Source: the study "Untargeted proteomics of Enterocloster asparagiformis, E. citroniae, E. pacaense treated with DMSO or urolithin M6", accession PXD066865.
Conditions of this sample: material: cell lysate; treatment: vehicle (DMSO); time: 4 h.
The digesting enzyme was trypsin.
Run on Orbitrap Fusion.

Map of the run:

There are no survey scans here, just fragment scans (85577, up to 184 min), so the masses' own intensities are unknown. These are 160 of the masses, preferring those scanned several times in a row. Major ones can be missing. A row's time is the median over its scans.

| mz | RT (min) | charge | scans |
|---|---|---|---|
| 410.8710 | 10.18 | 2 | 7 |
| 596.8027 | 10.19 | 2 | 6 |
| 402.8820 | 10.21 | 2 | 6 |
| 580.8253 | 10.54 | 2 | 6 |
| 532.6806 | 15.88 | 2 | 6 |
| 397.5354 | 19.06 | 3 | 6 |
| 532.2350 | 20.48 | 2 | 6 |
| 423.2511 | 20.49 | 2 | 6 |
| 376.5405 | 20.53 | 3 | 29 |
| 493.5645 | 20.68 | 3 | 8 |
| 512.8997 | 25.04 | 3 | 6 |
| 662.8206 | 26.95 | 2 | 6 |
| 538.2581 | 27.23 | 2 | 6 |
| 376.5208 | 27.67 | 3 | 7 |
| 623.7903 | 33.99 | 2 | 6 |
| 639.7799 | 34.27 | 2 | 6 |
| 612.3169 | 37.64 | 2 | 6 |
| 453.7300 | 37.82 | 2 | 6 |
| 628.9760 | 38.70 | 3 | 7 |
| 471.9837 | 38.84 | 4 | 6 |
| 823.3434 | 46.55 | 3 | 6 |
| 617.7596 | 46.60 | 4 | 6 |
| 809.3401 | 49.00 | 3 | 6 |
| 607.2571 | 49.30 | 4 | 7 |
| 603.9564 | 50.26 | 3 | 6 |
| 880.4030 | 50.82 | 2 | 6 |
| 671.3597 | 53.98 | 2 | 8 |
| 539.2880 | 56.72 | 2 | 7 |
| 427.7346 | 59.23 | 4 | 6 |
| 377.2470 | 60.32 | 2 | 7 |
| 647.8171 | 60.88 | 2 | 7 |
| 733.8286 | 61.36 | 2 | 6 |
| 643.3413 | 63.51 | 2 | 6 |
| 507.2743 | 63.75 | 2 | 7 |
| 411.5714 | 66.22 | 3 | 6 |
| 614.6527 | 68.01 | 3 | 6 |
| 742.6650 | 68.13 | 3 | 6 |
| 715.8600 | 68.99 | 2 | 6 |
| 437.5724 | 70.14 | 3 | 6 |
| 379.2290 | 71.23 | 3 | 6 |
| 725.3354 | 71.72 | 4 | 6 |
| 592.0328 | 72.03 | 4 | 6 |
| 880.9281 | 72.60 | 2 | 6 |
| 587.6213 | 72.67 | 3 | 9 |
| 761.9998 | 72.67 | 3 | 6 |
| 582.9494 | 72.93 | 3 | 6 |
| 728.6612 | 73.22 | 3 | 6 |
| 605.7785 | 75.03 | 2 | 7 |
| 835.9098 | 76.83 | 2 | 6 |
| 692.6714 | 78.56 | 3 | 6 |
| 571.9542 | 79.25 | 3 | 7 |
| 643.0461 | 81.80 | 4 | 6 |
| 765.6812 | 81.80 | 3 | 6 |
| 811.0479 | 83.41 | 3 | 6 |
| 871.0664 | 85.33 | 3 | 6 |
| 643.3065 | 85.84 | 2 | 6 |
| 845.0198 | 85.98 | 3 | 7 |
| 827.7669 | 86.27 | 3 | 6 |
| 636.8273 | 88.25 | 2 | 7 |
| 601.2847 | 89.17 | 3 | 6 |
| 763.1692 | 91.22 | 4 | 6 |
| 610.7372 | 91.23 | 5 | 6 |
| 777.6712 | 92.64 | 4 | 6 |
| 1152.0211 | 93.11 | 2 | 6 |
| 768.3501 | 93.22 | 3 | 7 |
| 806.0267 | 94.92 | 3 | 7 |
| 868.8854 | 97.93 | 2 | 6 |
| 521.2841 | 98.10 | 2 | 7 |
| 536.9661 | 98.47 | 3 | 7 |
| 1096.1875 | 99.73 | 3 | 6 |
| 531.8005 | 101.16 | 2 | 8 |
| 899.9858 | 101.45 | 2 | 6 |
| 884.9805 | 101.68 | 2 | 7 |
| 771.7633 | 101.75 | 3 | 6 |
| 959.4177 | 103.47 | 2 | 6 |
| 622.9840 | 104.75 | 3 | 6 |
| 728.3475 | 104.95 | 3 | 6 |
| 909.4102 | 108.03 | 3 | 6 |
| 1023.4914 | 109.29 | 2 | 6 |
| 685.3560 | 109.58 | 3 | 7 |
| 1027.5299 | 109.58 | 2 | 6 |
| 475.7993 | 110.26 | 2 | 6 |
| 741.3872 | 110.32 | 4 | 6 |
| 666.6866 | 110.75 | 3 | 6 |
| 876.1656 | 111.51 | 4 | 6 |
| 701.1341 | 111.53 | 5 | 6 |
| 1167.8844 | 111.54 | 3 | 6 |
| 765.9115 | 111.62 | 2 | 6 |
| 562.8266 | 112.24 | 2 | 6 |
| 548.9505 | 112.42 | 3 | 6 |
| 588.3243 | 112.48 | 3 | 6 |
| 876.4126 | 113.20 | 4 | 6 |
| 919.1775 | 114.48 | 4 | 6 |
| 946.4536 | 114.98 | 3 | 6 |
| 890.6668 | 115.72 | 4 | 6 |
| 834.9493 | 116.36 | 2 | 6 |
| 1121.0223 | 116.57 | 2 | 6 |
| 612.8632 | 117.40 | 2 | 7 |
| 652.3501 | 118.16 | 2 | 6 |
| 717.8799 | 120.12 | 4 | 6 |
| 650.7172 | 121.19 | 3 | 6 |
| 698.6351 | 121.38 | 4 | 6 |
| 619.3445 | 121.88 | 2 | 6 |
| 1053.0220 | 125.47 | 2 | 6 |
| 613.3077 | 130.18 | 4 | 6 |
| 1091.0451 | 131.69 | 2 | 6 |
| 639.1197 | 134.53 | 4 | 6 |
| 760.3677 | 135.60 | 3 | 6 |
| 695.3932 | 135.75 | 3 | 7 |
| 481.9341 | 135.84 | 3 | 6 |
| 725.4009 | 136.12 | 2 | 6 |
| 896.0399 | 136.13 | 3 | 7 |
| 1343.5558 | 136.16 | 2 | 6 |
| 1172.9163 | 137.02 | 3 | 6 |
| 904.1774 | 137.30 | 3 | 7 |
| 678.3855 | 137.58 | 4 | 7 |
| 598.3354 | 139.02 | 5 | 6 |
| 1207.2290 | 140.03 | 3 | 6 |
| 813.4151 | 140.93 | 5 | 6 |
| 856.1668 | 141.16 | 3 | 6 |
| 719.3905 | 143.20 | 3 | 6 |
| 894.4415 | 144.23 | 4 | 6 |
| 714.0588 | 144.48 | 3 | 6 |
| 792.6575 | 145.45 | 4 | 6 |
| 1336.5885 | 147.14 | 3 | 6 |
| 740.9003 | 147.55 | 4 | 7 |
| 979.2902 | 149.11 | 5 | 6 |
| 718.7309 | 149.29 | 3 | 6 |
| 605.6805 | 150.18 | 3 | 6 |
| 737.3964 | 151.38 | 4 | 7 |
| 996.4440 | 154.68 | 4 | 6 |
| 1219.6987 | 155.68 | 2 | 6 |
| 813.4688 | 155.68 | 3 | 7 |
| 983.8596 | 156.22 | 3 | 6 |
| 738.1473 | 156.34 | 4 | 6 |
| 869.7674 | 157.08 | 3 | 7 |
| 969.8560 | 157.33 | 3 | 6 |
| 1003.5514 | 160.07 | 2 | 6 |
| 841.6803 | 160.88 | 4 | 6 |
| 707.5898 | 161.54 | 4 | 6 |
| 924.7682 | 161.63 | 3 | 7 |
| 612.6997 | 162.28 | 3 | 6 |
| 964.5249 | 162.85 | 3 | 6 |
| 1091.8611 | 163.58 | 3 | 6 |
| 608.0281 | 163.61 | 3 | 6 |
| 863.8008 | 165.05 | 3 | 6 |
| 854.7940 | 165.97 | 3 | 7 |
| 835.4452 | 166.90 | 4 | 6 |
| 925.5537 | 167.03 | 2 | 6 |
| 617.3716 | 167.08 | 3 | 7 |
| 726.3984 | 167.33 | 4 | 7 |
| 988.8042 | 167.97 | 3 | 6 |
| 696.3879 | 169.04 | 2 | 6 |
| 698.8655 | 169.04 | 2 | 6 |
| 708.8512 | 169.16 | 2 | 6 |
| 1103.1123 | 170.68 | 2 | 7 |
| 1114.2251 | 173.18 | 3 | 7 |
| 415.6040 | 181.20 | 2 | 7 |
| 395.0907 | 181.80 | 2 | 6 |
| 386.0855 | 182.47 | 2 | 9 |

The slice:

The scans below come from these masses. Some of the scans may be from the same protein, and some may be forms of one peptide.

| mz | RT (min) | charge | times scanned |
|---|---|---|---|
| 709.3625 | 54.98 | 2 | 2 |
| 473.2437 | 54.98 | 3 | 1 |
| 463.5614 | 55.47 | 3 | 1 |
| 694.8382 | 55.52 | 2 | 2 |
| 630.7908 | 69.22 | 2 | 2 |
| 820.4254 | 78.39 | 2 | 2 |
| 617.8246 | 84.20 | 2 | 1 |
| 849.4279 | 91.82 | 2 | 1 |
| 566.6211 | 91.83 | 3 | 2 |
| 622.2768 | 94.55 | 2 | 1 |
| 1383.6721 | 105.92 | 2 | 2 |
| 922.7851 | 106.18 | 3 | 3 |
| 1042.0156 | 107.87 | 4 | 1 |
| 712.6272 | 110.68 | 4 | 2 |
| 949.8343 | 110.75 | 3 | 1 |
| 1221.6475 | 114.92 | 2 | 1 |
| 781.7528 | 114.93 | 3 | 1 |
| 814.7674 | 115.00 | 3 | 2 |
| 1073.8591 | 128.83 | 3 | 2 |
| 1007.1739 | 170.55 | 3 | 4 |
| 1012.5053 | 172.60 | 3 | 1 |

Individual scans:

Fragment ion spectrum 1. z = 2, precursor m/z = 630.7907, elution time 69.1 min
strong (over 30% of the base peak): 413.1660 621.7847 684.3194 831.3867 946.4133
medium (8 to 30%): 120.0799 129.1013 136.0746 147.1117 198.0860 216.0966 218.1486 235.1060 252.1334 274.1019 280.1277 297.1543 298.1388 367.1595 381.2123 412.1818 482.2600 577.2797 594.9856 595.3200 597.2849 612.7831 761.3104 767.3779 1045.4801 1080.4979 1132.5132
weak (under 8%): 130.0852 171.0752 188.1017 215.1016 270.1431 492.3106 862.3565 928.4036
Annotation: 147.1117 [y(1) +K] | 218.1486 [y(2) +A] | 381.2123 [y(3) +Y] | 482.2600 [y(4) +T] | 597.2849 [y(5) +D] | 684.3194 [y(6) +S] | 831.3867 [y(7) +F] | 946.4133 [y(8) +D] | 1045.4801 [y(9) +V] | 1132.5132 [y(10) +S] | 216.0966 [b(2) +QS] | 129.1013 [y(1)-H2O] | 130.0852 [y(1)-NH3] | 928.4036 [y(8)-H2O] | 198.0860 [b(2)-H2O] | 297.1543 [b(3)-H2O] | 298.1388 [b(3)-NH3] | 412.1818 [b(4)-H2O] | 413.1660 [b(4)-NH3] | 761.3104 [b(7)-H2O] | 862.3565 [b(8)-H2O] | 188.1017 [a(2)] | 621.7847 [prec-H2O++] | 215.1016 [int. VD] | 235.1060 [int. FS] | 120.0799 [imm F] | 136.0746 [imm Y]
Ranking:
1. QSVDFSDTYAK (confidence 99%)

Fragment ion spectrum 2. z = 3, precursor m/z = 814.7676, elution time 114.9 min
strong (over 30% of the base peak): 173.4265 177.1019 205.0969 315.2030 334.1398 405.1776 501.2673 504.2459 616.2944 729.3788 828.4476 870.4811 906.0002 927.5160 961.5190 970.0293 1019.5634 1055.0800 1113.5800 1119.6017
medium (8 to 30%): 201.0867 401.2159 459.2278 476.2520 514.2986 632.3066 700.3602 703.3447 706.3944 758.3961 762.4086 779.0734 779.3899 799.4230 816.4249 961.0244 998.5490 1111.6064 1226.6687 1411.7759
Annotation: 315.2030 [y(3) +PAK] | 501.2673 [y(5) +GE] | 616.2944 [y(6) +D] | 729.3788 [y(7) +I] | 828.4476 [y(8) +V] | 927.5160 [y(9) +V] | 998.5490 [y(10) +A] | 1113.5800 [y(11) +D] | 1226.6687 [y(12) +I] | 1411.7759 [y(14) +GK] | 706.3944 [y(14)++] | 870.4811 [y(17)++ +LSQ] | 906.0002 [y(18)++ +A] | 970.0293 [y(19)++ +Q] | 1019.5634 [y(20)++ +V] | 1055.0800 [y(21)++ +A] | 1119.6017 [y(22)++ +E] | 205.0969 [b(2) +GF] | 334.1398 [b(3) +E] | 405.1776 [b(4) +A] | 504.2459 [b(5) +V] | 632.3066 [b(6) +Q] | 703.3447 [b(7) +A] | 816.4249 [b(8) +L] | 758.3961 [b(15)++] | 961.0244 [y(19)-H2O++] | 961.5190 [y(19)-NH3++] | 799.4230 [b(16)-NH3++] | 177.1019 [a(2)] | 476.2520 [a(5)] | 201.0867 [int. EA] | 401.2159 [int. SQGK]
Ranking:
1. GFEAVQALSQGKIDAVVIDGEPAK (confidence 99%)

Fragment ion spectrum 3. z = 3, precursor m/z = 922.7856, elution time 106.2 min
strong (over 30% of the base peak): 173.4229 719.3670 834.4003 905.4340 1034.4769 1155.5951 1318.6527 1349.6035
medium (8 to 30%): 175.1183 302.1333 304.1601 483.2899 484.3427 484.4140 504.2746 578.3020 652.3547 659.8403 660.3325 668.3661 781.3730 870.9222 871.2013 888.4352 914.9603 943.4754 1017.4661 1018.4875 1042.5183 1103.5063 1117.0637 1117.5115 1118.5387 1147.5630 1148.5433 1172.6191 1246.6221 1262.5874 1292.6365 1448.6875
Annotation: 175.1183 [y(1) +R] | 304.1601 [y(2) +E] | 504.2746 [y(4) +TV] | 719.3670 [y(6) +NT] | 834.4003 [y(7) +D] | 905.4340 [y(8) +A] | 1034.4769 [y(9) +E] | 1147.5630 [y(10) +L] | 1262.5874 [y(11) +D] | 1349.6035 [y(12) +S] | 1448.6875 [y(13) +V] | 483.2899 [b(5)] | 668.3661 [b(7) +QG] | 1042.5183 [b(11)] | 1155.5951 [b(12) +L] | 1318.6527 [b(13) +Y] | 1017.4661 [y(9)-NH3] | 302.1333 [int. VSD]
Ranking:
1. VVGVQQGTTGDLYVSDLEADNTTVER (confidence 99%)

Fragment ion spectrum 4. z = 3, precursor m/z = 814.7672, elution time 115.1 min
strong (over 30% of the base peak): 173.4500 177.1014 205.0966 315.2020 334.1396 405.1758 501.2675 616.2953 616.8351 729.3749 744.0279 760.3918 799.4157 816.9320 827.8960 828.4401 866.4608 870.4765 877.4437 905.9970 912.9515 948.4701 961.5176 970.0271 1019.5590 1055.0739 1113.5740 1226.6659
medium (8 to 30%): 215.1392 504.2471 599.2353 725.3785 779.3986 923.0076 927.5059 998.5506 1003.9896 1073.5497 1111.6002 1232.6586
The same precursor as scan 2 and at about the same time. Recurring here: scan 2's y(10), y(11), y(12), y(17)++, y(18)++, y(19)++, y(20)++ and y(21)++.
Annotation: 315.2020 [y(3) +PAK] | 501.2675 [y(5) +GE] | 616.2953 [y(6) +D] | 729.3749 [y(7) +I] | 828.4401 [y(8) +V] | 927.5059 [y(9) +V] | 998.5506 [y(10) +A] | 1113.5740 [y(11) +D] | 1226.6659 [y(12) +I] | 870.4765 [y(17)++] | 905.9970 [y(18)++ +A] | 970.0271 [y(19)++ +Q] | 1019.5590 [y(20)++ +V] | 1055.0739 [y(21)++ +A] | 205.0966 [b(2) +GF] | 334.1396 [b(3) +E] | 405.1758 [b(4) +A] | 504.2471 [b(5) +V] | 961.5176 [y(19)-NH3++] | 799.4157 [b(16)-NH3++] | 177.1014 [a(2)]
Ranking:
1. GFEAVQALSQGKIDAVVIDGEPAK (confidence 99%)

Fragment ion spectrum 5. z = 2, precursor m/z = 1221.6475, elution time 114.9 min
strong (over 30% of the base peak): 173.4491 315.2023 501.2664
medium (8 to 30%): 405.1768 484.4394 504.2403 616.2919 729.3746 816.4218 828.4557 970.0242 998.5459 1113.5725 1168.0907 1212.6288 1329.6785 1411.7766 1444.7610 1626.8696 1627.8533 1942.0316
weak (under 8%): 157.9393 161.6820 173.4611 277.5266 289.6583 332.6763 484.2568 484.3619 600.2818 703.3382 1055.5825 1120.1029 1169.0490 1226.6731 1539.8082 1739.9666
The same neutral mass as scan 2, in a different charge state and at about the same time. Shared peaks include scan 2's y(6), y(7), y(8), y(10), y(11), y(12), y(14) and y(19)++.
Annotation: 315.2023 [y(3) +PAK] | 501.2664 [y(5) +GE] | 616.2919 [y(6) +D] | 729.3746 [y(7) +I] | 828.4557 [y(8) +V] | 998.5459 [y(10) +AV] | 1113.5725 [y(11) +D] | 1226.6731 [y(12) +I] | 1411.7766 [y(14) +GK] | 1626.8696 [y(16) +SQ] | 1739.9666 [y(17) +L] | 970.0242 [y(19)++ +QA] | 405.1768 [b(4)] | 504.2403 [b(5) +V] | 703.3382 [b(7) +QA] | 816.4218 [b(8) +L] | 1444.7610 [b(14)] | 1942.0316 [b(19)] | 1212.6288 [prec-H2O++]
Ranking:
1. GFEAVQALSQGKIDAVVIDGEPAK (confidence 99%)

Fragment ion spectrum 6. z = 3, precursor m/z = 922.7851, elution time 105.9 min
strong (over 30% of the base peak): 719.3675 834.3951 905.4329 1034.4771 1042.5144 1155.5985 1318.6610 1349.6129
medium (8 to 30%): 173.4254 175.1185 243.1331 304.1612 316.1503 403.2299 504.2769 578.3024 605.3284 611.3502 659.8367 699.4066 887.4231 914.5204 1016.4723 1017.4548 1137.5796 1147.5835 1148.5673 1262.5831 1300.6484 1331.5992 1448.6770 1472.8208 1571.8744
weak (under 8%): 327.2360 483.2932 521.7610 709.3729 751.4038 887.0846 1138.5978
Same precursor as scan 3 and at about the same time. Shared peaks include scan 3's y(4), y(6), y(7), y(8), y(9), y(11), y(12) and y(13).
Annotation: 175.1185 [y(1) +R] | 304.1612 [y(2) +E] | 403.2299 [y(3) +V] | 504.2769 [y(4) +T] | 605.3284 [y(5) +T] | 719.3675 [y(6) +N] | 834.3951 [y(7) +D] | 905.4329 [y(8) +A] | 1034.4771 [y(9) +E] | 1262.5831 [y(11) +DL] | 1349.6129 [y(12) +S] | 1448.6770 [y(13) +V] | 483.2932 [b(5)] | 611.3502 [b(6) +Q] | 1042.5144 [b(11)] | 1155.5985 [b(12) +L] | 1318.6610 [b(13) +Y] | 887.4231 [y(8)-H2O] | 1016.4723 [y(9)-H2O] | 1017.4548 [y(9)-NH3] | 1331.5992 [y(12)-H2O] | 751.4038 [b(8)-H2O] | 1137.5796 [b(12)-H2O] | 1300.6484 [b(13)-H2O] | 243.1331 [int. LE] | 316.1503 [int. SDL]
Ranking:
1. VVGVQQGTTGDLYVSDLEADNTTVER (confidence 99%)

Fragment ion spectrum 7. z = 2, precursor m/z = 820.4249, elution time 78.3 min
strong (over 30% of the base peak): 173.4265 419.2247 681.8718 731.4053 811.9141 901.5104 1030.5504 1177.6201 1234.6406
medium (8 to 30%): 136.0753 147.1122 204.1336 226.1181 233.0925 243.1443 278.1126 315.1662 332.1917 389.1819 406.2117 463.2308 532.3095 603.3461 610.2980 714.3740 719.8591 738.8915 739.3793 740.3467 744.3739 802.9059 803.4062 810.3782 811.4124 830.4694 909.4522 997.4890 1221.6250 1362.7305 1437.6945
Annotation: 147.1122 [y(1) +K] | 204.1336 [y(2) +G] | 332.1917 [y(3) +Q] | 419.2247 [y(4) +S] | 532.3095 [y(5) +L] | 603.3461 [y(6) +A] | 731.4053 [y(7) +Q] | 830.4694 [y(8) +V] | 901.5104 [y(9) +A] | 1030.5504 [y(10) +E] | 1177.6201 [y(11) +F] | 1234.6406 [y(12) +G] | 1362.7305 [y(13) +K] | 681.8718 [y(13)++] | 738.8915 [y(14)++ +N] | 278.1126 [b(2) +YN] | 406.2117 [b(3) +K] | 463.2308 [b(4) +G] | 610.2980 [b(5) +F] | 810.3782 [b(7) +EA] | 909.4522 [b(8) +V] | 1221.6250 [b(11) +QAL] | 315.1662 [y(3)-NH3] | 714.3740 [y(7)-NH3] | 389.1819 [b(3)-NH3] | 811.4124 [prec-H2O++] | 811.9141 [prec-NH3++] | 243.1443 [int. NK] | 136.0753 [imm Y]
Ranking:
1. YNKGFEAVQALSQGK (confidence 99%)

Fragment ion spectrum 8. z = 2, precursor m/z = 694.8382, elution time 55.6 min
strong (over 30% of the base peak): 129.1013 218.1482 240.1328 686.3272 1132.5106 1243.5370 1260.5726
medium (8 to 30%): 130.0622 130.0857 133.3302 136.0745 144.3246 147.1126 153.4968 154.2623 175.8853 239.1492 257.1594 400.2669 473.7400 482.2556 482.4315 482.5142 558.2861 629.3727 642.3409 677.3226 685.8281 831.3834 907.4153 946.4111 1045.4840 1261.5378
Compared with scan 1, this peptide measures about 128.10 Da heavier. Recurring here: that scan's y(1), y(2), y(4), y(7), y(8), y(9) and y(10).
Annotation: 147.1126 [y(1) +K] | 218.1482 [y(2) +A] | 482.2556 [y(4) +TY] | 831.3834 [y(7) +FSD] | 946.4111 [y(8) +D] | 1045.4840 [y(9) +V] | 1132.5106 [y(10) +S] | 1260.5726 [y(11) +Q] | 257.1594 [b(2) +KQ] | 558.2861 [b(5) +SVD] | 907.4153 [b(8) +FSD] | 129.1013 [y(1)-H2O] | 130.0857 [y(1)-NH3] | 1243.5370 [y(11)-NH3] | 239.1492 [b(2)-H2O] | 240.1328 [b(2)-NH3] | 685.8281 [prec-H2O++] | 686.3272 [prec-NH3++] | 136.0745 [imm Y]
Ranking:
1. KQSVDFSDTYAK (confidence 99%)

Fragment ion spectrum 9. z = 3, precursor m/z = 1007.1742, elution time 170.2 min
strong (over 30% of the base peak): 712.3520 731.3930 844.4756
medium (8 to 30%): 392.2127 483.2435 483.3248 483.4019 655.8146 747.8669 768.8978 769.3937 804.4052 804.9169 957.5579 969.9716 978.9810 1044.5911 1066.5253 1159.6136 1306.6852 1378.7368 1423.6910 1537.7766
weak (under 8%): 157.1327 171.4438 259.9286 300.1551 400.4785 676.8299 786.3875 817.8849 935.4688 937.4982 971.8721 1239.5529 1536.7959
Annotation: 392.2127 [y(4)] | 731.3930 [y(7) +PEL] | 844.4756 [y(8) +I] | 957.5579 [y(9) +I] | 1044.5911 [y(10) +S] | 1159.6136 [y(11) +D] | 1306.6852 [y(12) +F] | 157.1327 [a(2)] | 300.1551 [int. IAD]
Ranking:
1. AIADELGMELEIEDIAFDSIIPELTSGK (confidence 45%)
2. AIADELGMELEIEDIAFDSIIPEITSGK (confidence 45%)
These differ only by I and L, which have the same mass.

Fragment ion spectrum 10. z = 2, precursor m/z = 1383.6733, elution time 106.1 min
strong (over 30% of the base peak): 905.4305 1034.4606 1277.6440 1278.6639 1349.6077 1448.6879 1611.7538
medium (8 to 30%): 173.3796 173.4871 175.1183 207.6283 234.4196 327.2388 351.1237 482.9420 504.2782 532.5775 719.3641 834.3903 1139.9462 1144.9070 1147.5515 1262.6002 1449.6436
Same neutral mass as scan 6, in a different charge state and at about the same time. The peaks in common include scan 6's y(4), y(6), y(7), y(8), y(9), y(11), y(12) and y(13).
Annotation: 175.1183 [y(1) +R] | 504.2782 [y(4) +TVE] | 719.3641 [y(6) +NT] | 834.3903 [y(7) +D] | 905.4305 [y(8) +A] | 1034.4606 [y(9) +E] | 1147.5515 [y(10) +L] | 1262.6002 [y(11) +D] | 1349.6077 [y(12) +S] | 1448.6879 [y(13) +V] | 1611.7538 [y(14) +Y]
Ranking:
1. VVGVQQGTTGDLYVSDLEADNTTVER (confidence 90%)

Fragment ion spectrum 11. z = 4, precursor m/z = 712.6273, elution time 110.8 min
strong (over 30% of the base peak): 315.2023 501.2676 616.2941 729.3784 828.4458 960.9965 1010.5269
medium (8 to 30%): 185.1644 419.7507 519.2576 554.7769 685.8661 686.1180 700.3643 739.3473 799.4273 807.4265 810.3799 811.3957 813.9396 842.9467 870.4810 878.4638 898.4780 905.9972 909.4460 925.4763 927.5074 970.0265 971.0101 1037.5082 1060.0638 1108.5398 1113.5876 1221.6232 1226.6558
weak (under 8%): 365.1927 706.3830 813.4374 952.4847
Compared with scan 2, the neutral mass is about 405.20 Da heavier. Shared peaks include that scan's y(7), y(8), y(9), y(11), y(12), y(17)++, y(18)++ and y(19)++. Moved by the same mass: scan 2's b(3) to 739.3473 (b(6) here), b(4) to 810.3799 (b(7) here), b(5) to 909.4460 (b(8) here), b(6) to 1037.5082 (b(9) here), b(7) to 1108.5398 (b(10) here).
Annotation: 315.2023 [y(3) +PAK] | 501.2676 [y(5) +GE] | 616.2941 [y(6) +D] | 729.3784 [y(7) +I] | 365.1927 [y(7)++] | 828.4458 [y(8) +V] | 927.5074 [y(9) +V] | 1113.5876 [y(11) +DA] | 1226.6558 [y(12) +I] | 813.9396 [y(16)++] | 870.4810 [y(17)++ +L] | 905.9972 [y(18)++ +A] | 970.0265 [y(19)++ +Q] | 739.3473 [b(6)] | 810.3799 [b(7) +A] | 909.4460 [b(8) +V] | 1037.5082 [b(9) +Q] | 519.2576 [b(9)++] | 1108.5398 [b(10) +A] | 554.7769 [b(10)++] | 1221.6232 [b(11) +L] | 925.4763 [b(17)++] | 960.9965 [b(18)++ +A] | 1010.5269 [b(19)++ +V] | 1060.0638 [b(20)++ +V] | 952.4847 [b(18)-NH3++]
Ranking:
1. YNKGFEAVQALSQGKIDAVVIDGEPAK (confidence 99%)

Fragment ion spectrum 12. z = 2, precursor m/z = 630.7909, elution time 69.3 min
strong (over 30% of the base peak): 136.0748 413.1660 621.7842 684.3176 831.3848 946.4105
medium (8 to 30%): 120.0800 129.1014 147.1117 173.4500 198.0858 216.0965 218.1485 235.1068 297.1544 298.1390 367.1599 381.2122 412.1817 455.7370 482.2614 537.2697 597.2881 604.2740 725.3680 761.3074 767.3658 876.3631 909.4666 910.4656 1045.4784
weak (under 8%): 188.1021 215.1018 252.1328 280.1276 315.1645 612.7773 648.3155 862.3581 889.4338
The same precursor as scan 1 and at about the same time. The peaks in common include that scan's y(2), y(3), y(4), y(5), y(6), y(7), y(8) and y(9).
Annotation: 147.1117 [y(1) +K] | 218.1485 [y(2) +A] | 381.2122 [y(3) +Y] | 482.2614 [y(4) +T] | 597.2881 [y(5) +D] | 684.3176 [y(6) +S] | 831.3848 [y(7) +F] | 946.4105 [y(8) +D] | 1045.4784 [y(9) +V] | 216.0965 [b(2) +QS] | 315.1645 [b(3) +V] | 129.1014 [y(1)-H2O] | 198.0858 [b(2)-H2O] | 297.1544 [b(3)-H2O] | 298.1390 [b(3)-NH3] | 412.1817 [b(4)-H2O] | 413.1660 [b(4)-NH3] | 761.3074 [b(7)-H2O] | 862.3581 [b(8)-H2O] | 188.1021 [a(2)] | 621.7842 [prec-H2O++] | 215.1018 [int. VD] | 235.1068 [int. FS] | 120.0800 [imm F] | 136.0748 [imm Y]
Ranking:
1. QSVDFSDTYAK (confidence 99%)

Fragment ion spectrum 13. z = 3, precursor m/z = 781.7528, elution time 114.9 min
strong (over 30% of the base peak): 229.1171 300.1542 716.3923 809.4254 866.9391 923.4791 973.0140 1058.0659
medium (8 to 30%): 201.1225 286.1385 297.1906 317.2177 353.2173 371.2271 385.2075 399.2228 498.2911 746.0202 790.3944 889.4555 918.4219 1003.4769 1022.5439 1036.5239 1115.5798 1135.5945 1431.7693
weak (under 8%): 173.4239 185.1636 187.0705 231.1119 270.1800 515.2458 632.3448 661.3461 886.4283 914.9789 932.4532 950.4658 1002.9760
Annotation: 317.2177 [y(3) +GLK] | 661.3461 [y(6) +QTD] | 790.3944 [y(7) +E] | 889.4555 [y(8) +V] | 1036.5239 [y(9) +F] | 1135.5945 [y(10) +V] | 632.3448 [y(11)++ +K] | 1431.7693 [y(13) +PA] | 716.3923 [y(13)++] | 809.4254 [y(15)++ +GE] | 866.9391 [y(16)++ +D] | 923.4791 [y(17)++ +I] | 973.0140 [y(18)++ +V] | 1022.5439 [y(19)++ +V] | 1058.0659 [y(20)++ +A] | 1115.5798 [y(21)++ +D] | 229.1171 [b(2) +ID] | 300.1542 [b(3) +A] | 399.2228 [b(4) +V] | 498.2911 [b(5) +V] | 201.1225 [a(2)] | 371.2271 [a(4)] | 187.0705 [int. DA] | 270.1800 [int. AVV] | 286.1385 [int. DAV] | 297.1906 [int. PAK] | 385.2075 [int. DAVV]
Ranking:
1. IDAVVIDGEPAKVFVEQTDGLK (confidence 99%)

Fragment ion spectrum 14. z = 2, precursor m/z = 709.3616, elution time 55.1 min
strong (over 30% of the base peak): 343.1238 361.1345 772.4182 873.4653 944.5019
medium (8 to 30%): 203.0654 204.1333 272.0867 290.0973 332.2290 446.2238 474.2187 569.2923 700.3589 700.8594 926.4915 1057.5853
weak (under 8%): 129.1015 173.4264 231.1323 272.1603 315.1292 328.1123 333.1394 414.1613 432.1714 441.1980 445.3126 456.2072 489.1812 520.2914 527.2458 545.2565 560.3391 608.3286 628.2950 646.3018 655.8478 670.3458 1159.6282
Annotation: 204.1333 [y(2) +GK] | 332.2290 [y(3) +K] | 445.3126 [y(4) +L] | 560.3391 [y(5) +D] | 772.4182 [y(7) +PD] | 873.4653 [y(8) +T] | 944.5019 [y(9) +A] | 1057.5853 [y(10) +I] | 608.3286 [y(12)++ +SA] | 203.0654 [b(2) +SD] | 290.0973 [b(3) +S] | 361.1345 [b(4) +A] | 474.2187 [b(5) +I] | 545.2565 [b(6) +A] | 646.3018 [b(7) +T] | 129.1015 [y(1)-H2O] | 926.4915 [y(9)-H2O] | 520.2914 [y(10)-H2O++] | 272.0867 [b(3)-H2O] | 343.1238 [b(4)-H2O] | 456.2072 [b(5)-H2O] | 527.2458 [b(6)-H2O] | 628.2950 [b(7)-H2O] | 333.1394 [a(4)] | 446.2238 [a(5)] | 700.3589 [prec-H2O++] | 272.1603 [int. SAI] | 328.1123 [int. PDD] | 441.1980 [int. PDDL] | 569.2923 [int. PDDLK] | 700.8594 [prec-H2O++ M+1]
Ranking:
1. SDSAIATPDDLKGK (confidence 99%)

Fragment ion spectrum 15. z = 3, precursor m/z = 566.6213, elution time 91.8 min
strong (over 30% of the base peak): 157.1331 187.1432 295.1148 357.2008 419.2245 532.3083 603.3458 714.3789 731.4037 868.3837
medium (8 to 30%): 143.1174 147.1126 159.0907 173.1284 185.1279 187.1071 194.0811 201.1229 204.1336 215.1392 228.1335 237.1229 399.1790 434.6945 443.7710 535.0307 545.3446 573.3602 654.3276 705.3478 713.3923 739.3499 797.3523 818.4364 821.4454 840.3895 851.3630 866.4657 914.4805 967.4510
Relative to scan 7, the neutral mass is about 58.01 Da heavier. The peaks in common include that scan's y(1), y(2), y(4), y(5), y(6) and y(7). Moved by the same mass: that scan's b(7) to 868.3837, b(8) to 967.4510.
Annotation: 147.1126 [y(1) +K] | 204.1336 [y(2) +G] | 419.2245 [y(4) +SQ] | 532.3083 [y(5) +L] | 603.3458 [y(6) +A] | 731.4037 [y(7) +Q] | 797.3523 [b(6)] | 399.1790 [b(6)++] | 868.3837 [b(7) +A] | 434.6945 [b(7)++] | 967.4510 [b(8) +V] | 187.1071 [y(2)-NH3] | 713.3923 [y(7)-H2O] | 714.3789 [y(7)-NH3] | 357.2008 [y(7)-H2O++] | 851.3630 [b(7)-NH3] | 739.3499 [b(13)-NH3++] | 840.3895 [a(7)] | 157.1331 [int. AL-CO] | 173.1284 [int. LS-CO] | 185.1279 [int. AL] | 201.1229 [int. LS] | 228.1335 [int. VQ]
Ranking:
1. YNK[Carboxymethyl]GFEAVQALSQGK (confidence 65%)
2. something unlisted (confidence 35%)

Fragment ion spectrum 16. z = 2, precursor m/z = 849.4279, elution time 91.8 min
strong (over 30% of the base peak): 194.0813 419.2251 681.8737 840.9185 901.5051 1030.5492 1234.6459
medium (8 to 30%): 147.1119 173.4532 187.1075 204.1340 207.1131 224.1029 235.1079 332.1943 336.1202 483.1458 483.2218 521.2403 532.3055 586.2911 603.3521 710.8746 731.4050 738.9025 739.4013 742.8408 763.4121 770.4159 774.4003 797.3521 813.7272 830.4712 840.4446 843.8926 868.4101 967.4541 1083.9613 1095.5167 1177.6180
Annotation: nothing assigned
Ranking: no peptide assigned

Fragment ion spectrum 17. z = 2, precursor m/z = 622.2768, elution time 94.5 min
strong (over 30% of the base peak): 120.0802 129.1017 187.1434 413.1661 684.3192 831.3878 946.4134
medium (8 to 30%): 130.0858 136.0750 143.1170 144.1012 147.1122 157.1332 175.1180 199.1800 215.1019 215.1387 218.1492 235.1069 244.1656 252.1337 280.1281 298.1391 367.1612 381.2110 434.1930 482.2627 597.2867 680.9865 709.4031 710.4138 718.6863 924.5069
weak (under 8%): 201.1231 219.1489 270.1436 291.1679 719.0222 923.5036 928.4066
Relative to scan 1, the neutral mass is about 17.03 Da lighter. Recurring here: that scan's y(1), y(2), y(3), y(4), y(5), y(6), y(7) and y(8).
Annotation: 147.1122 [y(1) +K] | 218.1492 [y(2) +A] | 381.2110 [y(3) +Y] | 482.2627 [y(4) +T] | 597.2867 [y(5) +D] | 684.3192 [y(6) +S] | 831.3878 [y(7) +F] | 946.4134 [y(8) +D] | 298.1391 [b(3) +[Gln->pyro-Glu]-QSV] | 413.1661 [b(4) +D] | 129.1017 [y(1)-H2O] | 130.0858 [y(1)-NH3] | 201.1231 [y(2)-NH3] | 928.4066 [y(8)-H2O] | 280.1281 [b(3)-H2O] | 270.1436 [a(3)] | 215.1019 [int. VD] | 235.1069 [int. FS] | 120.0802 [imm F] | 136.0750 [imm Y]
Ranking:
1. [Gln->pyro-Glu]-QSVDFSDTYAK (confidence 99%)

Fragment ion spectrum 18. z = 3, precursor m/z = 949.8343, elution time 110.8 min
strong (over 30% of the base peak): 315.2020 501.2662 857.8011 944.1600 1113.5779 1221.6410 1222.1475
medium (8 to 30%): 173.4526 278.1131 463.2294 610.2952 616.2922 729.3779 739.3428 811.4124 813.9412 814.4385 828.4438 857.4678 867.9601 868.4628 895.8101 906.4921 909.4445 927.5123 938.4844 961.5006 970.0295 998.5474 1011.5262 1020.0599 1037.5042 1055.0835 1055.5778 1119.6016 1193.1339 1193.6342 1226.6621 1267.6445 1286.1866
The same neutral mass as scan 11, in a different charge state and at about the same time. Recurring here: that scan's y(6), y(7), y(8), y(9), y(11), y(12), y(16)++ and y(19)++.
Annotation: 315.2020 [y(3) +PAK] | 501.2662 [y(5) +GE] | 616.2922 [y(6) +D] | 729.3779 [y(7) +I] | 828.4438 [y(8) +V] | 927.5123 [y(9) +V] | 998.5474 [y(10) +A] | 1113.5779 [y(11) +D] | 1226.6621 [y(12) +I] | 813.9412 [y(16)++] | 970.0295 [y(19)++ +QAL] | 1055.0835 [y(21)++ +AV] | 1119.6016 [y(22)++ +E] | 1193.1339 [y(23)++ +F] | 857.4678 [y(25)+++ +KG] | 278.1131 [b(2) +YN] | 463.2294 [b(4) +KG] | 610.2952 [b(5) +F] | 739.3428 [b(6) +E] | 909.4445 [b(8) +AV] | 1037.5042 [b(9) +Q] | 811.4124 [b(15)++] | 867.9601 [b(16)++ +I] | 944.1600 [prec-NH3+++] | 814.4385 [y(16)++ M+1] | 868.4628 [b(16)++ M+1] | 1055.5778 [y(21)++ M+1] | 1193.6342 [y(23)++ M+1]
Ranking:
1. YNKGFEAVQALSQGKIDAVVIDGEPAK (confidence 99%)

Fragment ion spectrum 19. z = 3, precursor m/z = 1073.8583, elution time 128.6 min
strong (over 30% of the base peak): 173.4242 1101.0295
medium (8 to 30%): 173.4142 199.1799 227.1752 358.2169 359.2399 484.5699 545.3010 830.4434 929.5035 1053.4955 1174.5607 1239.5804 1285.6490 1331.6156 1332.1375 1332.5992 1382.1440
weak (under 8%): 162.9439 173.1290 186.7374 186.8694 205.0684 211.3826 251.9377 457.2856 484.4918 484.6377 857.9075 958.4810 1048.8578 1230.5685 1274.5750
Annotation: 359.2399 [y(3) +IAR] | 545.3010 [y(5) +AD] | 830.4434 [y(8) +GID] | 929.5035 [y(9) +V] | 1285.6490 [y(13)] | 857.9075 [y(16)++ +YHE] | 1101.0295 [y(20)++] | 1174.5607 [y(21)++ +F] | 1331.6156 [y(24)++ +NAE] | 1382.1440 [y(25)++ +T] | 227.1752 [b(2) +LI] | 358.2169 [b(3) +M] | 457.2856 [b(4) +V] | 1230.5685 [y(22)-NH3++] | 199.1799 [a(2)]
Ranking:
1. LIMVTNAEFPPYEYHEGGEIVGIDADIAR (confidence 90%)

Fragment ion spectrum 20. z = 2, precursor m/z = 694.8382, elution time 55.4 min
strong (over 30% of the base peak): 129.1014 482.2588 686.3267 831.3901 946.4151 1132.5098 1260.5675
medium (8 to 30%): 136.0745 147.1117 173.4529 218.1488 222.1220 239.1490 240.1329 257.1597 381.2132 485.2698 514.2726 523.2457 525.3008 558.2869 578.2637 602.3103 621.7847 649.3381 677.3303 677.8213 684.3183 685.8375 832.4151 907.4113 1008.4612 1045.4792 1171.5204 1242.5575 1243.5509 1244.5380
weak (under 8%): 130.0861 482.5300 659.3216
Same precursor as scan 8 and at about the same time. Recurring here: scan 8's y(1), y(2), y(4), y(7), y(8), y(9), y(10) and y(11).
Annotation: 147.1117 [y(1) +K] | 218.1488 [y(2) +A] | 381.2132 [y(3) +Y] | 482.2588 [y(4) +T] | 684.3183 [y(6) +SD] | 831.3901 [y(7) +F] | 946.4151 [y(8) +D] | 1045.4792 [y(9) +V] | 523.2457 [y(9)++] | 1132.5098 [y(10) +S] | 1260.5675 [y(11) +Q] | 257.1597 [b(2) +KQ] | 558.2869 [b(5) +SVD] | 907.4113 [b(8) +FSD] | 1008.4612 [b(9) +T] | 1171.5204 [b(10) +Y] | 1242.5575 [b(11) +A] | 621.7847 [b(11)++] | 129.1014 [y(1)-H2O] | 130.0861 [y(1)-NH3] | 1243.5509 [y(11)-NH3] | 239.1490 [b(2)-H2O] | 240.1329 [b(2)-NH3] | 685.8375 [prec-H2O++] | 686.3267 [prec-NH3++] | 136.0745 [imm Y]
Ranking:
1. KQSVDFSDTYAK (confidence 99%)

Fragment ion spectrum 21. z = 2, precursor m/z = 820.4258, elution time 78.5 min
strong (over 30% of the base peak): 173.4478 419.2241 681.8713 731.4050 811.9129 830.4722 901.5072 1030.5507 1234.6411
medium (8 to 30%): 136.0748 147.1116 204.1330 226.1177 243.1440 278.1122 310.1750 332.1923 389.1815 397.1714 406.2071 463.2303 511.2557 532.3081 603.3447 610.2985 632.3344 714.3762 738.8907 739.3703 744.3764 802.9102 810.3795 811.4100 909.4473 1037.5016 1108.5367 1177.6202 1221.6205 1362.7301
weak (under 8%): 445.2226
The same precursor as scan 7 and at about the same time. Shared peaks include that scan's y(8), y(9), y(10), y(11), y(12), y(13), y(13)++ and y(14)++.
Annotation: 147.1116 [y(1) +K] | 204.1330 [y(2) +G] | 332.1923 [y(3) +Q] | 419.2241 [y(4) +S] | 532.3081 [y(5) +L] | 603.3447 [y(6) +A] | 731.4050 [y(7) +Q] | 830.4722 [y(8) +V] | 901.5072 [y(9) +A] | 1030.5507 [y(10) +E] | 1177.6202 [y(11) +F] | 1234.6411 [y(12) +G] | 1362.7301 [y(13) +K] | 681.8713 [y(13)++] | 738.8907 [y(14)++ +N] | 278.1122 [b(2) +YN] | 406.2071 [b(3) +K] | 463.2303 [b(4) +G] | 610.2985 [b(5) +F] | 810.3795 [b(7) +EA] | 909.4473 [b(8) +V] | 1037.5016 [b(9) +Q] | 1108.5367 [b(10) +A] | 1221.6205 [b(11) +L] | 714.3762 [y(7)-NH3] | 389.1815 [b(3)-NH3] | 445.2226 [b(4)-H2O] | 811.4100 [prec-H2O++] | 811.9129 [prec-NH3++] | 243.1440 [int. NK] | 136.0748 [imm Y]
Ranking:
1. YNKGFEAVQALSQGK (confidence 99%)

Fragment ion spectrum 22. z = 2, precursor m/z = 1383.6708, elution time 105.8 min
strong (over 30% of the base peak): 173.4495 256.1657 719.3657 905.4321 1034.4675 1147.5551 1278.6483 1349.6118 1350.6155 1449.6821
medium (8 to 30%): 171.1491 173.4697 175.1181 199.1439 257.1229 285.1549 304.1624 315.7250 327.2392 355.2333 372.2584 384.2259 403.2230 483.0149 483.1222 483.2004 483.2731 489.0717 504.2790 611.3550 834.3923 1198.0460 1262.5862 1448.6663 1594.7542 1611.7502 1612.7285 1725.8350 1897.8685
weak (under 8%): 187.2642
Same precursor as scan 10 and at about the same time. Recurring here: that scan's y(7), y(8), y(9), y(10), y(11), y(12), y(13) and y(14).
Annotation: 175.1181 [y(1) +R] | 304.1624 [y(2) +E] | 403.2230 [y(3) +V] | 504.2790 [y(4) +T] | 719.3657 [y(6) +NT] | 834.3923 [y(7) +D] | 905.4321 [y(8) +A] | 1034.4675 [y(9) +E] | 1147.5551 [y(10) +L] | 1262.5862 [y(11) +D] | 1349.6118 [y(12) +S] | 1448.6663 [y(13) +V] | 1611.7502 [y(14) +Y] | 199.1439 [b(2) +VV] | 256.1657 [b(3) +G] | 355.2333 [b(4) +V] | 611.3550 [b(6) +QQ] | 1198.0460 [y(22)-NH3++] | 171.1491 [a(2)] | 327.2392 [a(4)] | 257.1229 [int. QQ] | 285.1549 [int. GVQ] | 384.2259 [int. VGVQ] | 1350.6155 [y(12) M+1] | 1449.6821 [y(13) M+1]
Ranking:
1. VVGVQQGTTGDLYVSDLEADNTTVER (confidence 99%)

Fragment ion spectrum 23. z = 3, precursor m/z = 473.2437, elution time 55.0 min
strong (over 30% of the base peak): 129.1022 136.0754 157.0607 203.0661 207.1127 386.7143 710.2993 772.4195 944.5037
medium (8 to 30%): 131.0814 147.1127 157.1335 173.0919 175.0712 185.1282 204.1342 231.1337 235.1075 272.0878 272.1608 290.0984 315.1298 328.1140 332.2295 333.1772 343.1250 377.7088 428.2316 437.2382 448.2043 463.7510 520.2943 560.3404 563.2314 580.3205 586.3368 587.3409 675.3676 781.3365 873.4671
Same neutral mass as scan 14, at another charge and at about the same time. The peaks in common include that scan's b(2), b(3), y(2), y(3), y(5), y(7), y(8) and y(9).
Annotation: 147.1127 [y(1) +K] | 204.1342 [y(2) +G] | 332.2295 [y(3) +K] | 560.3404 [y(5) +DL] | 675.3676 [y(6) +D] | 772.4195 [y(7) +P] | 386.7143 [y(7)++] | 873.4671 [y(8) +T] | 437.2382 [y(8)++] | 944.5037 [y(9) +A] | 203.0661 [b(2) +SD] | 290.0984 [b(3) +S] | 129.1022 [y(1)-H2O] | 272.1608 [y(5)-NH3++] | 377.7088 [y(7)-H2O++] | 428.2316 [y(8)-H2O++] | 463.7510 [y(9)-H2O++] | 520.2943 [y(10)-H2O++] | 272.0878 [b(3)-H2O] | 343.1250 [b(4)-H2O] | 175.0712 [a(2)] | 157.1335 [int. AI-CO] | 173.0919 [int. AT] | 185.1282 [int. AI] | 328.1140 [int. PDD]
Ranking:
1. SDSAIATPDDLKGK (confidence 99%)

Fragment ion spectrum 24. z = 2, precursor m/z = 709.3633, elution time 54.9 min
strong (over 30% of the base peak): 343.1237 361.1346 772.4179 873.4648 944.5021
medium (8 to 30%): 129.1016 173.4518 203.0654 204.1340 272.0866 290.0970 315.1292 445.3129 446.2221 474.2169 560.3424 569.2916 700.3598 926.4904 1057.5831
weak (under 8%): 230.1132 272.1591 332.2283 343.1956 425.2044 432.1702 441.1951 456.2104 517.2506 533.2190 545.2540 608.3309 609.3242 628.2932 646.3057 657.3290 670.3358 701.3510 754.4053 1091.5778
Same neutral mass as scan 23, in a different charge state and at about the same time. Recurring here: scan 23's b(2), b(3), y(2), y(3), y(5), y(7), y(8) and y(9).
Annotation: 204.1340 [y(2) +GK] | 332.2283 [y(3) +K] | 445.3129 [y(4) +L] | 560.3424 [y(5) +D] | 772.4179 [y(7) +PD] | 873.4648 [y(8) +T] | 944.5021 [y(9) +A] | 1057.5831 [y(10) +I] | 608.3309 [y(12)++ +SA] | 203.0654 [b(2) +SD] | 290.0970 [b(3) +S] | 361.1346 [b(4) +A] | 474.2169 [b(5) +I] | 545.2540 [b(6) +A] | 646.3057 [b(7) +T] | 129.1016 [y(1)-H2O] | 754.4053 [y(7)-H2O] | 926.4904 [y(9)-H2O] | 657.3290 [y(13)-NH3++] | 272.0866 [b(3)-H2O] | 343.1237 [b(4)-H2O] | 456.2104 [b(5)-H2O] | 628.2932 [b(7)-H2O] | 446.2221 [a(5)] | 700.3598 [prec-H2O++] | 272.1591 [int. SAI] | 343.1956 [int. SAIA] | 441.1951 [int. PDDL] | 569.2916 [int. PDDLK]
Ranking:
1. SDSAIATPDDLKGK (confidence 99%)

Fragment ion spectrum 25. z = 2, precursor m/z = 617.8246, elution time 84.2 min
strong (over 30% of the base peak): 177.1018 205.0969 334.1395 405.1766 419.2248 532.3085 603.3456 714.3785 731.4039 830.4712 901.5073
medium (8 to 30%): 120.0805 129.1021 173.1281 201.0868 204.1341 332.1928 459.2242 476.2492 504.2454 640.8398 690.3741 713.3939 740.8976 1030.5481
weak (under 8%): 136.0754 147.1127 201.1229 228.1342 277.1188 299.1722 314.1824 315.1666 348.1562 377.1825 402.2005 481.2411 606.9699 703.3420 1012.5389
Relative to scan 7, this peptide measures about 405.20 Da lighter. Shared peaks include scan 7's y(3), y(4), y(5), y(6), y(7), y(8), y(9) and y(10). Moved by the same mass: scan 7's b(5) to 205.0969 (b(2) here), b(7) to 405.1766 (b(4) here), b(8) to 504.2454 (b(5) here).
Annotation: 147.1127 [y(1) +K] | 204.1341 [y(2) +G] | 332.1928 [y(3) +Q] | 419.2248 [y(4) +S] | 532.3085 [y(5) +L] | 603.3456 [y(6) +A] | 731.4039 [y(7) +Q] | 830.4712 [y(8) +V] | 901.5073 [y(9) +A] | 1030.5481 [y(10) +E] | 205.0969 [b(2) +GF] | 334.1395 [b(3) +E] | 405.1766 [b(4) +A] | 504.2454 [b(5) +V] | 703.3420 [b(7) +QA] | 129.1021 [y(1)-H2O] | 314.1824 [y(3)-H2O] | 315.1666 [y(3)-NH3] | 402.2005 [y(4)-NH3] | 713.3939 [y(7)-H2O] | 714.3785 [y(7)-NH3] | 1012.5389 [y(10)-H2O] | 177.1018 [a(2)] | 377.1825 [a(4)] | 476.2492 [a(5)] | 173.1281 [int. LS-CO] | 201.0868 [int. EA] | 201.1229 [int. LS] | 228.1342 [int. VQ] | 277.1188 [int. FE] | 299.1722 [int. AVQ] | 348.1562 [int. FEA] | 120.0805 [imm F]
Ranking:
1. GFEAVQALSQGK (confidence 99%)

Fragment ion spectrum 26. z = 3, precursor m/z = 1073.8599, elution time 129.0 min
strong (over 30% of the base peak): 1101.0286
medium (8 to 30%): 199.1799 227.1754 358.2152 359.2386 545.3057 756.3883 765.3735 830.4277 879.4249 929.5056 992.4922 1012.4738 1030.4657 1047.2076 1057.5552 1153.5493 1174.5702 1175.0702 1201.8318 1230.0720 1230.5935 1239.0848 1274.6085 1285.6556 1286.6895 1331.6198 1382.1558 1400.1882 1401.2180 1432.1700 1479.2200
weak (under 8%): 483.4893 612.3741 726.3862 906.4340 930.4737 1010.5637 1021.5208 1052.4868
The same precursor as scan 19 and at about the same time. Shared peaks include that scan's y(5), y(8), y(9), y(13), y(20)++, y(21)++, y(24)++ and y(25)++.
Annotation: 359.2386 [y(3) +IAR] | 545.3057 [y(5) +AD] | 830.4277 [y(8) +GID] | 929.5056 [y(9) +V] | 1285.6556 [y(13)] | 1052.4868 [y(19)++] | 1101.0286 [y(20)++ +P] | 1174.5702 [y(21)++ +F] | 1239.0848 [y(22)++ +E] | 1274.6085 [y(23)++ +A] | 1331.6198 [y(24)++ +N] | 1382.1558 [y(25)++ +T] | 227.1754 [b(2) +LI] | 358.2152 [b(3) +M] | 756.3883 [y(7)-NH3] | 1230.0720 [y(22)-H2O++] | 1230.5935 [y(22)-NH3++] | 726.3862 [b(7)-NH3] | 1479.2200 [b(27)-NH3++] | 199.1799 [a(2)] | 1175.0702 [y(21)++ M+1]
Ranking:
1. LIMVTNAEFPPYEYHEGGEIVGIDADIAR (confidence 99%)

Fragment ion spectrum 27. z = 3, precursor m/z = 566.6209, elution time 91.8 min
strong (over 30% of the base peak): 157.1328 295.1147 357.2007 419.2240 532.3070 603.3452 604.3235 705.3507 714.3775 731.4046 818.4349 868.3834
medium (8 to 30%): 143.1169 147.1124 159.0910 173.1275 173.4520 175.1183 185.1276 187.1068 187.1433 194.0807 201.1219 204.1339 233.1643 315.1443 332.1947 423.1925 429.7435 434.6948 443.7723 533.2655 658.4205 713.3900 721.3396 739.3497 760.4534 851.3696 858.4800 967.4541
Compared with scan 21, this peptide measures about 58.00 Da heavier. Shared peaks include that scan's y(1), y(2), y(3), y(4), y(5), y(6) and y(7). Moved by the same mass: scan 21's b(7) to 868.3834, b(8) to 967.4541.
Annotation: 147.1124 [y(1) +K] | 204.1339 [y(2) +G] | 332.1947 [y(3) +Q] | 419.2240 [y(4) +S] | 532.3070 [y(5) +L] | 603.3452 [y(6) +A] | 731.4046 [y(7) +Q] | 868.3834 [b(7)] | 434.6948 [b(7)++] | 967.4541 [b(8) +V] | 187.1068 [y(2)-NH3] | 713.3900 [y(7)-H2O] | 714.3775 [y(7)-NH3] | 357.2007 [y(7)-H2O++] | 739.3497 [b(13)-NH3++] | 157.1328 [int. AL-CO] | 173.1275 [int. LS-CO] | 185.1276 [int. AL] | 201.1219 [int. LS]
Ranking:
1. YNK[Carboxymethyl]GFEAVQALSQGK (confidence 55%)
2. something unlisted (confidence 45%)

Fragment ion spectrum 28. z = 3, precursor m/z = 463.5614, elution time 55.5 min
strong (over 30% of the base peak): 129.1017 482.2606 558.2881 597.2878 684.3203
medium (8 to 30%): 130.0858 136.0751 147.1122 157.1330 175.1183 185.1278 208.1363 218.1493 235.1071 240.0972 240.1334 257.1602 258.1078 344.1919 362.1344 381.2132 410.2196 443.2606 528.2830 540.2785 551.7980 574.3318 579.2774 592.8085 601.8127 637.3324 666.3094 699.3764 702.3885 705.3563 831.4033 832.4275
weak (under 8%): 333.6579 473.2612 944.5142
The same neutral mass as scan 8, at another charge and at about the same time. Recurring here: scan 8's b(2), b(5), y(1), y(2) and y(4).
Annotation: 147.1122 [y(1) +K] | 218.1493 [y(2) +A] | 381.2132 [y(3) +Y] | 482.2606 [y(4) +T] | 597.2878 [y(5) +D] | 684.3203 [y(6) +S] | 257.1602 [b(2) +KQ] | 344.1919 [b(3) +S] | 443.2606 [b(4) +V] | 558.2881 [b(5) +D] | 705.3563 [b(6) +F] | 129.1017 [y(1)-H2O] | 130.0858 [y(1)-NH3] | 579.2774 [y(5)-H2O] | 666.3094 [y(6)-H2O] | 333.6579 [y(6)-H2O++] | 240.1334 [b(2)-NH3] | 540.2785 [b(5)-H2O] | 235.1071 [int. FS] | 136.0751 [imm Y]
Ranking:
1. KQSVDFSDTYAK (confidence 99%)

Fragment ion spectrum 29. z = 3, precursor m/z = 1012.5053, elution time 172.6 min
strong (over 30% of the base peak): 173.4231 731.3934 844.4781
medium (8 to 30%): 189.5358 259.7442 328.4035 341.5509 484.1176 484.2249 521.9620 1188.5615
Annotation: 731.3934 [y(7)] | 844.4781 [y(8) +I] | 1188.5615 [b(11)]
Ranking:
1. AIADELGM[Oxidation]ELEIEDIAFDSIIPELTSGK (confidence 30%)
2. AIADELGM[Oxidation]ELEIEDIAFDSIIPEITSGK (confidence 30%)
3. something unlisted (confidence 40%)
These differ only by I and L, which have the same mass.

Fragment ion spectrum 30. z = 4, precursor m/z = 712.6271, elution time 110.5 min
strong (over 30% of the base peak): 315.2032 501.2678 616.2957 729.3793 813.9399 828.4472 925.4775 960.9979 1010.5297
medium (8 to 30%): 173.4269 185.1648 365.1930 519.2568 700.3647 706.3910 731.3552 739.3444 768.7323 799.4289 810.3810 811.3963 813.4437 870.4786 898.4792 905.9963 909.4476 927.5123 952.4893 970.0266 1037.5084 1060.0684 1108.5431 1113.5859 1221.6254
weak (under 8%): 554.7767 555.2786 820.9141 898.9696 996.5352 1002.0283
Same precursor as scan 11 and at about the same time. Recurring here: that scan's y(7)++, y(8), y(9), y(11), y(16)++, y(17)++, y(18)++ and y(19)++.
Annotation: 315.2032 [y(3) +PAK] | 501.2678 [y(5) +GE] | 616.2957 [y(6) +D] | 729.3793 [y(7) +I] | 365.1930 [y(7)++] | 828.4472 [y(8) +V] | 927.5123 [y(9) +V] | 1113.5859 [y(11) +DA] | 706.3910 [y(14)++ +GKI] | 813.9399 [y(16)++ +SQ] | 870.4786 [y(17)++ +L] | 905.9963 [y(18)++ +A] | 970.0266 [y(19)++ +Q] | 739.3444 [b(6)] | 810.3810 [b(7) +A] | 909.4476 [b(8) +V] | 1037.5084 [b(9) +Q] | 519.2568 [b(9)++] | 1108.5431 [b(10) +A] | 554.7767 [b(10)++] | 1221.6254 [b(11) +L] | 925.4775 [b(17)++] | 960.9979 [b(18)++ +A] | 1010.5297 [b(19)++ +V] | 1060.0684 [b(20)++ +V] | 952.4893 [b(18)-NH3++] | 1002.0283 [b(19)-NH3++] | 555.2786 [b(10)++ M+1]
Ranking:
1. YNKGFEAVQALSQGKIDAVVIDGEPAK (confidence 99%)

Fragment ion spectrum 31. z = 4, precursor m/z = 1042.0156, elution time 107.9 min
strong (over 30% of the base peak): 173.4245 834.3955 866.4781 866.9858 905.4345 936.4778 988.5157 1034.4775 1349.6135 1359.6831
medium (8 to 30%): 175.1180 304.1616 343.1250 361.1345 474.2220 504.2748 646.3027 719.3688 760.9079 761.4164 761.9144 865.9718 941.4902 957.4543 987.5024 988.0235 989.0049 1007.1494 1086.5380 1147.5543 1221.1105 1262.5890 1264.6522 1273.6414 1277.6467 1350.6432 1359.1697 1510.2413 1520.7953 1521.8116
Against scan 3, the neutral mass is about 1398.70 Da heavier. The peaks in common include scan 3's y(4), y(6), y(7), y(8), y(9), y(10), y(11) and y(12).
Annotation: 175.1180 [y(1) +R] | 304.1616 [y(2) +E] | 504.2748 [y(4) +TV] | 719.3688 [y(6) +NT] | 834.3955 [y(7) +D] | 905.4345 [y(8) +A] | 1034.4775 [y(9) +E] | 1147.5543 [y(10) +L] | 1262.5890 [y(11) +D] | 1349.6135 [y(12) +S] | 361.1345 [b(4)] | 474.2220 [b(5) +I] | 646.3027 [b(7) +AT] | 941.4902 [b(19)++] | 1221.1105 [b(25)++] | 1277.6467 [b(26)++ +L] | 1359.1697 [b(27)++ +Y] | 343.1250 [b(4)-H2O] | 1359.6831 [b(27)++ M+1]
Ranking:
1. SDSAIATPDDLKGKVVGVQQGTTGDLYVSDLEADNTTVER (confidence 90%)

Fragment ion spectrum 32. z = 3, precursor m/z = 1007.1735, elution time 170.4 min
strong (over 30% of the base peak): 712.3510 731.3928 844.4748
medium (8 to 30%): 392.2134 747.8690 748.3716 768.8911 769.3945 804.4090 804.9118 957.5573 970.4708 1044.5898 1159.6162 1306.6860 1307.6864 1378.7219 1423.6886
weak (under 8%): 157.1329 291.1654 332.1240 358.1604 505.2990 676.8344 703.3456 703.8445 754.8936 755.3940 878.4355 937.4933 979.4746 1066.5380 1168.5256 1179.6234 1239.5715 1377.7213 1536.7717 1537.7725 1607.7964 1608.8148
Annotation: 291.1654 [y(3) +SGK] | 392.2134 [y(4) +T] | 505.2990 [y(5) +L] | 731.3928 [y(7) +PE] | 844.4748 [y(8) +I] | 957.5573 [y(9) +I] | 1044.5898 [y(10) +S] | 1159.6162 [y(11) +D] | 1306.6860 [y(12) +F] | 1377.7213 [y(13) +A] | 157.1329 [a(2)] | 358.1604 [int. DEL] | 1307.6864 [y(12) M+1] | 1378.7219 [y(13) M+1]
Ranking:
1. AIADELGMELEIEDIAFDSIIPELTSGK (confidence 45%)
2. AIADELGMELEIEDIAFDSIIPEITSGK (confidence 45%)
These differ only by I and L, which have the same mass.

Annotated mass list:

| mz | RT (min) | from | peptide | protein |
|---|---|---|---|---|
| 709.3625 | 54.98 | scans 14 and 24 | SDSAIATPDDLKGK | ABC transporter, substrate-binding protein, family 3 (C0D6F1) |
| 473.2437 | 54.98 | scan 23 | SDSAIATPDDLKGK | ABC transporter, substrate-binding protein, family 3 (C0D6F1) |
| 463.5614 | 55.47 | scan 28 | KQSVDFSDTYAK | ABC transporter, substrate-binding protein, family 3 (C0D6F1) |
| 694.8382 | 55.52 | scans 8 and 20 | KQSVDFSDTYAK | ABC transporter, substrate-binding protein, family 3 (C0D6F1) |
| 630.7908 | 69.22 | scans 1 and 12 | QSVDFSDTYAK | ABC transporter, substrate-binding protein, family 3 (C0D6F1) |
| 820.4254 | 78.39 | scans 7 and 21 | YNKGFEAVQALSQGK | ABC transporter, substrate-binding protein, family 3 (C0D6F1) |
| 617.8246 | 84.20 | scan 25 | GFEAVQALSQGK | ABC transporter, substrate-binding protein, family 3 (C0D6F1) |
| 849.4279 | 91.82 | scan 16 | unlabelled | - |
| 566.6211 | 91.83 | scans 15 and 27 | YNK[Carboxymethyl]GFEAVQALSQGK (uncertain) | ABC transporter, substrate-binding protein, family 3 (C0D6F1), if the peptide is right |
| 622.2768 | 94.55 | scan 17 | [Gln->pyro-Glu]-QSVDFSDTYAK | ABC transporter, substrate-binding protein, family 3 (C0D6F1) |
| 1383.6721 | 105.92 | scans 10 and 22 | VVGVQQGTTGDLYVSDLEADNTTVER | ABC transporter, substrate-binding protein, family 3 (C0D6F1) |
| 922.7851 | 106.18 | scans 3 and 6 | VVGVQQGTTGDLYVSDLEADNTTVER | ABC transporter, substrate-binding protein, family 3 (C0D6F1) |
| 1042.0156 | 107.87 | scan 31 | SDSAIATPDDLKGKVVGVQQGTTGDLYVSDLEADNTTVER | ABC transporter, substrate-binding protein, family 3 (C0D6F1) |
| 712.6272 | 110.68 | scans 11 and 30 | YNKGFEAVQALSQGKIDAVVIDGEPAK | ABC transporter, substrate-binding protein, family 3 (C0D6F1) |
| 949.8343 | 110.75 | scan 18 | YNKGFEAVQALSQGKIDAVVIDGEPAK | ABC transporter, substrate-binding protein, family 3 (C0D6F1) |
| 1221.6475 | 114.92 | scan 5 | GFEAVQALSQGKIDAVVIDGEPAK | ABC transporter, substrate-binding protein, family 3 (C0D6F1) |
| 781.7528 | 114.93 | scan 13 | IDAVVIDGEPAKVFVEQTDGLK | ABC transporter, substrate-binding protein, family 3 (C0D6F1) |
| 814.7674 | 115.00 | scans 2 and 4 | GFEAVQALSQGKIDAVVIDGEPAK | ABC transporter, substrate-binding protein, family 3 (C0D6F1) |
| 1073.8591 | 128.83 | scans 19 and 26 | LIMVTNAEFPPYEYHEGGEIVGIDADIAR | ABC transporter, substrate-binding protein, family 3 (C0D6F1) |
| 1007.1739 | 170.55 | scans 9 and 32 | AIADELGMELEIEDIAFDSIIPELTSGK (I or L uncertain) | ABC transporter, substrate-binding protein, family 3 (C0D6F1) |
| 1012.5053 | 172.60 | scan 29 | AIADELGM[Oxidation]ELEIEDIAFDSIIPELTSGK (only a guess) | ABC transporter, substrate-binding protein, family 3 (C0D6F1), if the peptide is right |

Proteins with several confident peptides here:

- Scans 1, 2, 3, 4, 5, 6, 7, 8, 9, 10, 11, 12, 13, 14, 17, 18, 19, 20, 21, 22, 23, 24, 25, 26, 28, 30, 31 and 32: 12 peptides of ABC transporter, substrate-binding protein, family 3 (CLOSTASPAR_04848, C0D6F1, [Clostridium] asparagiforme). These scans cover residues 70-126, 141-152 and 161-237 of its 287 residues. Scans 15, 27 and 29 may belong here too.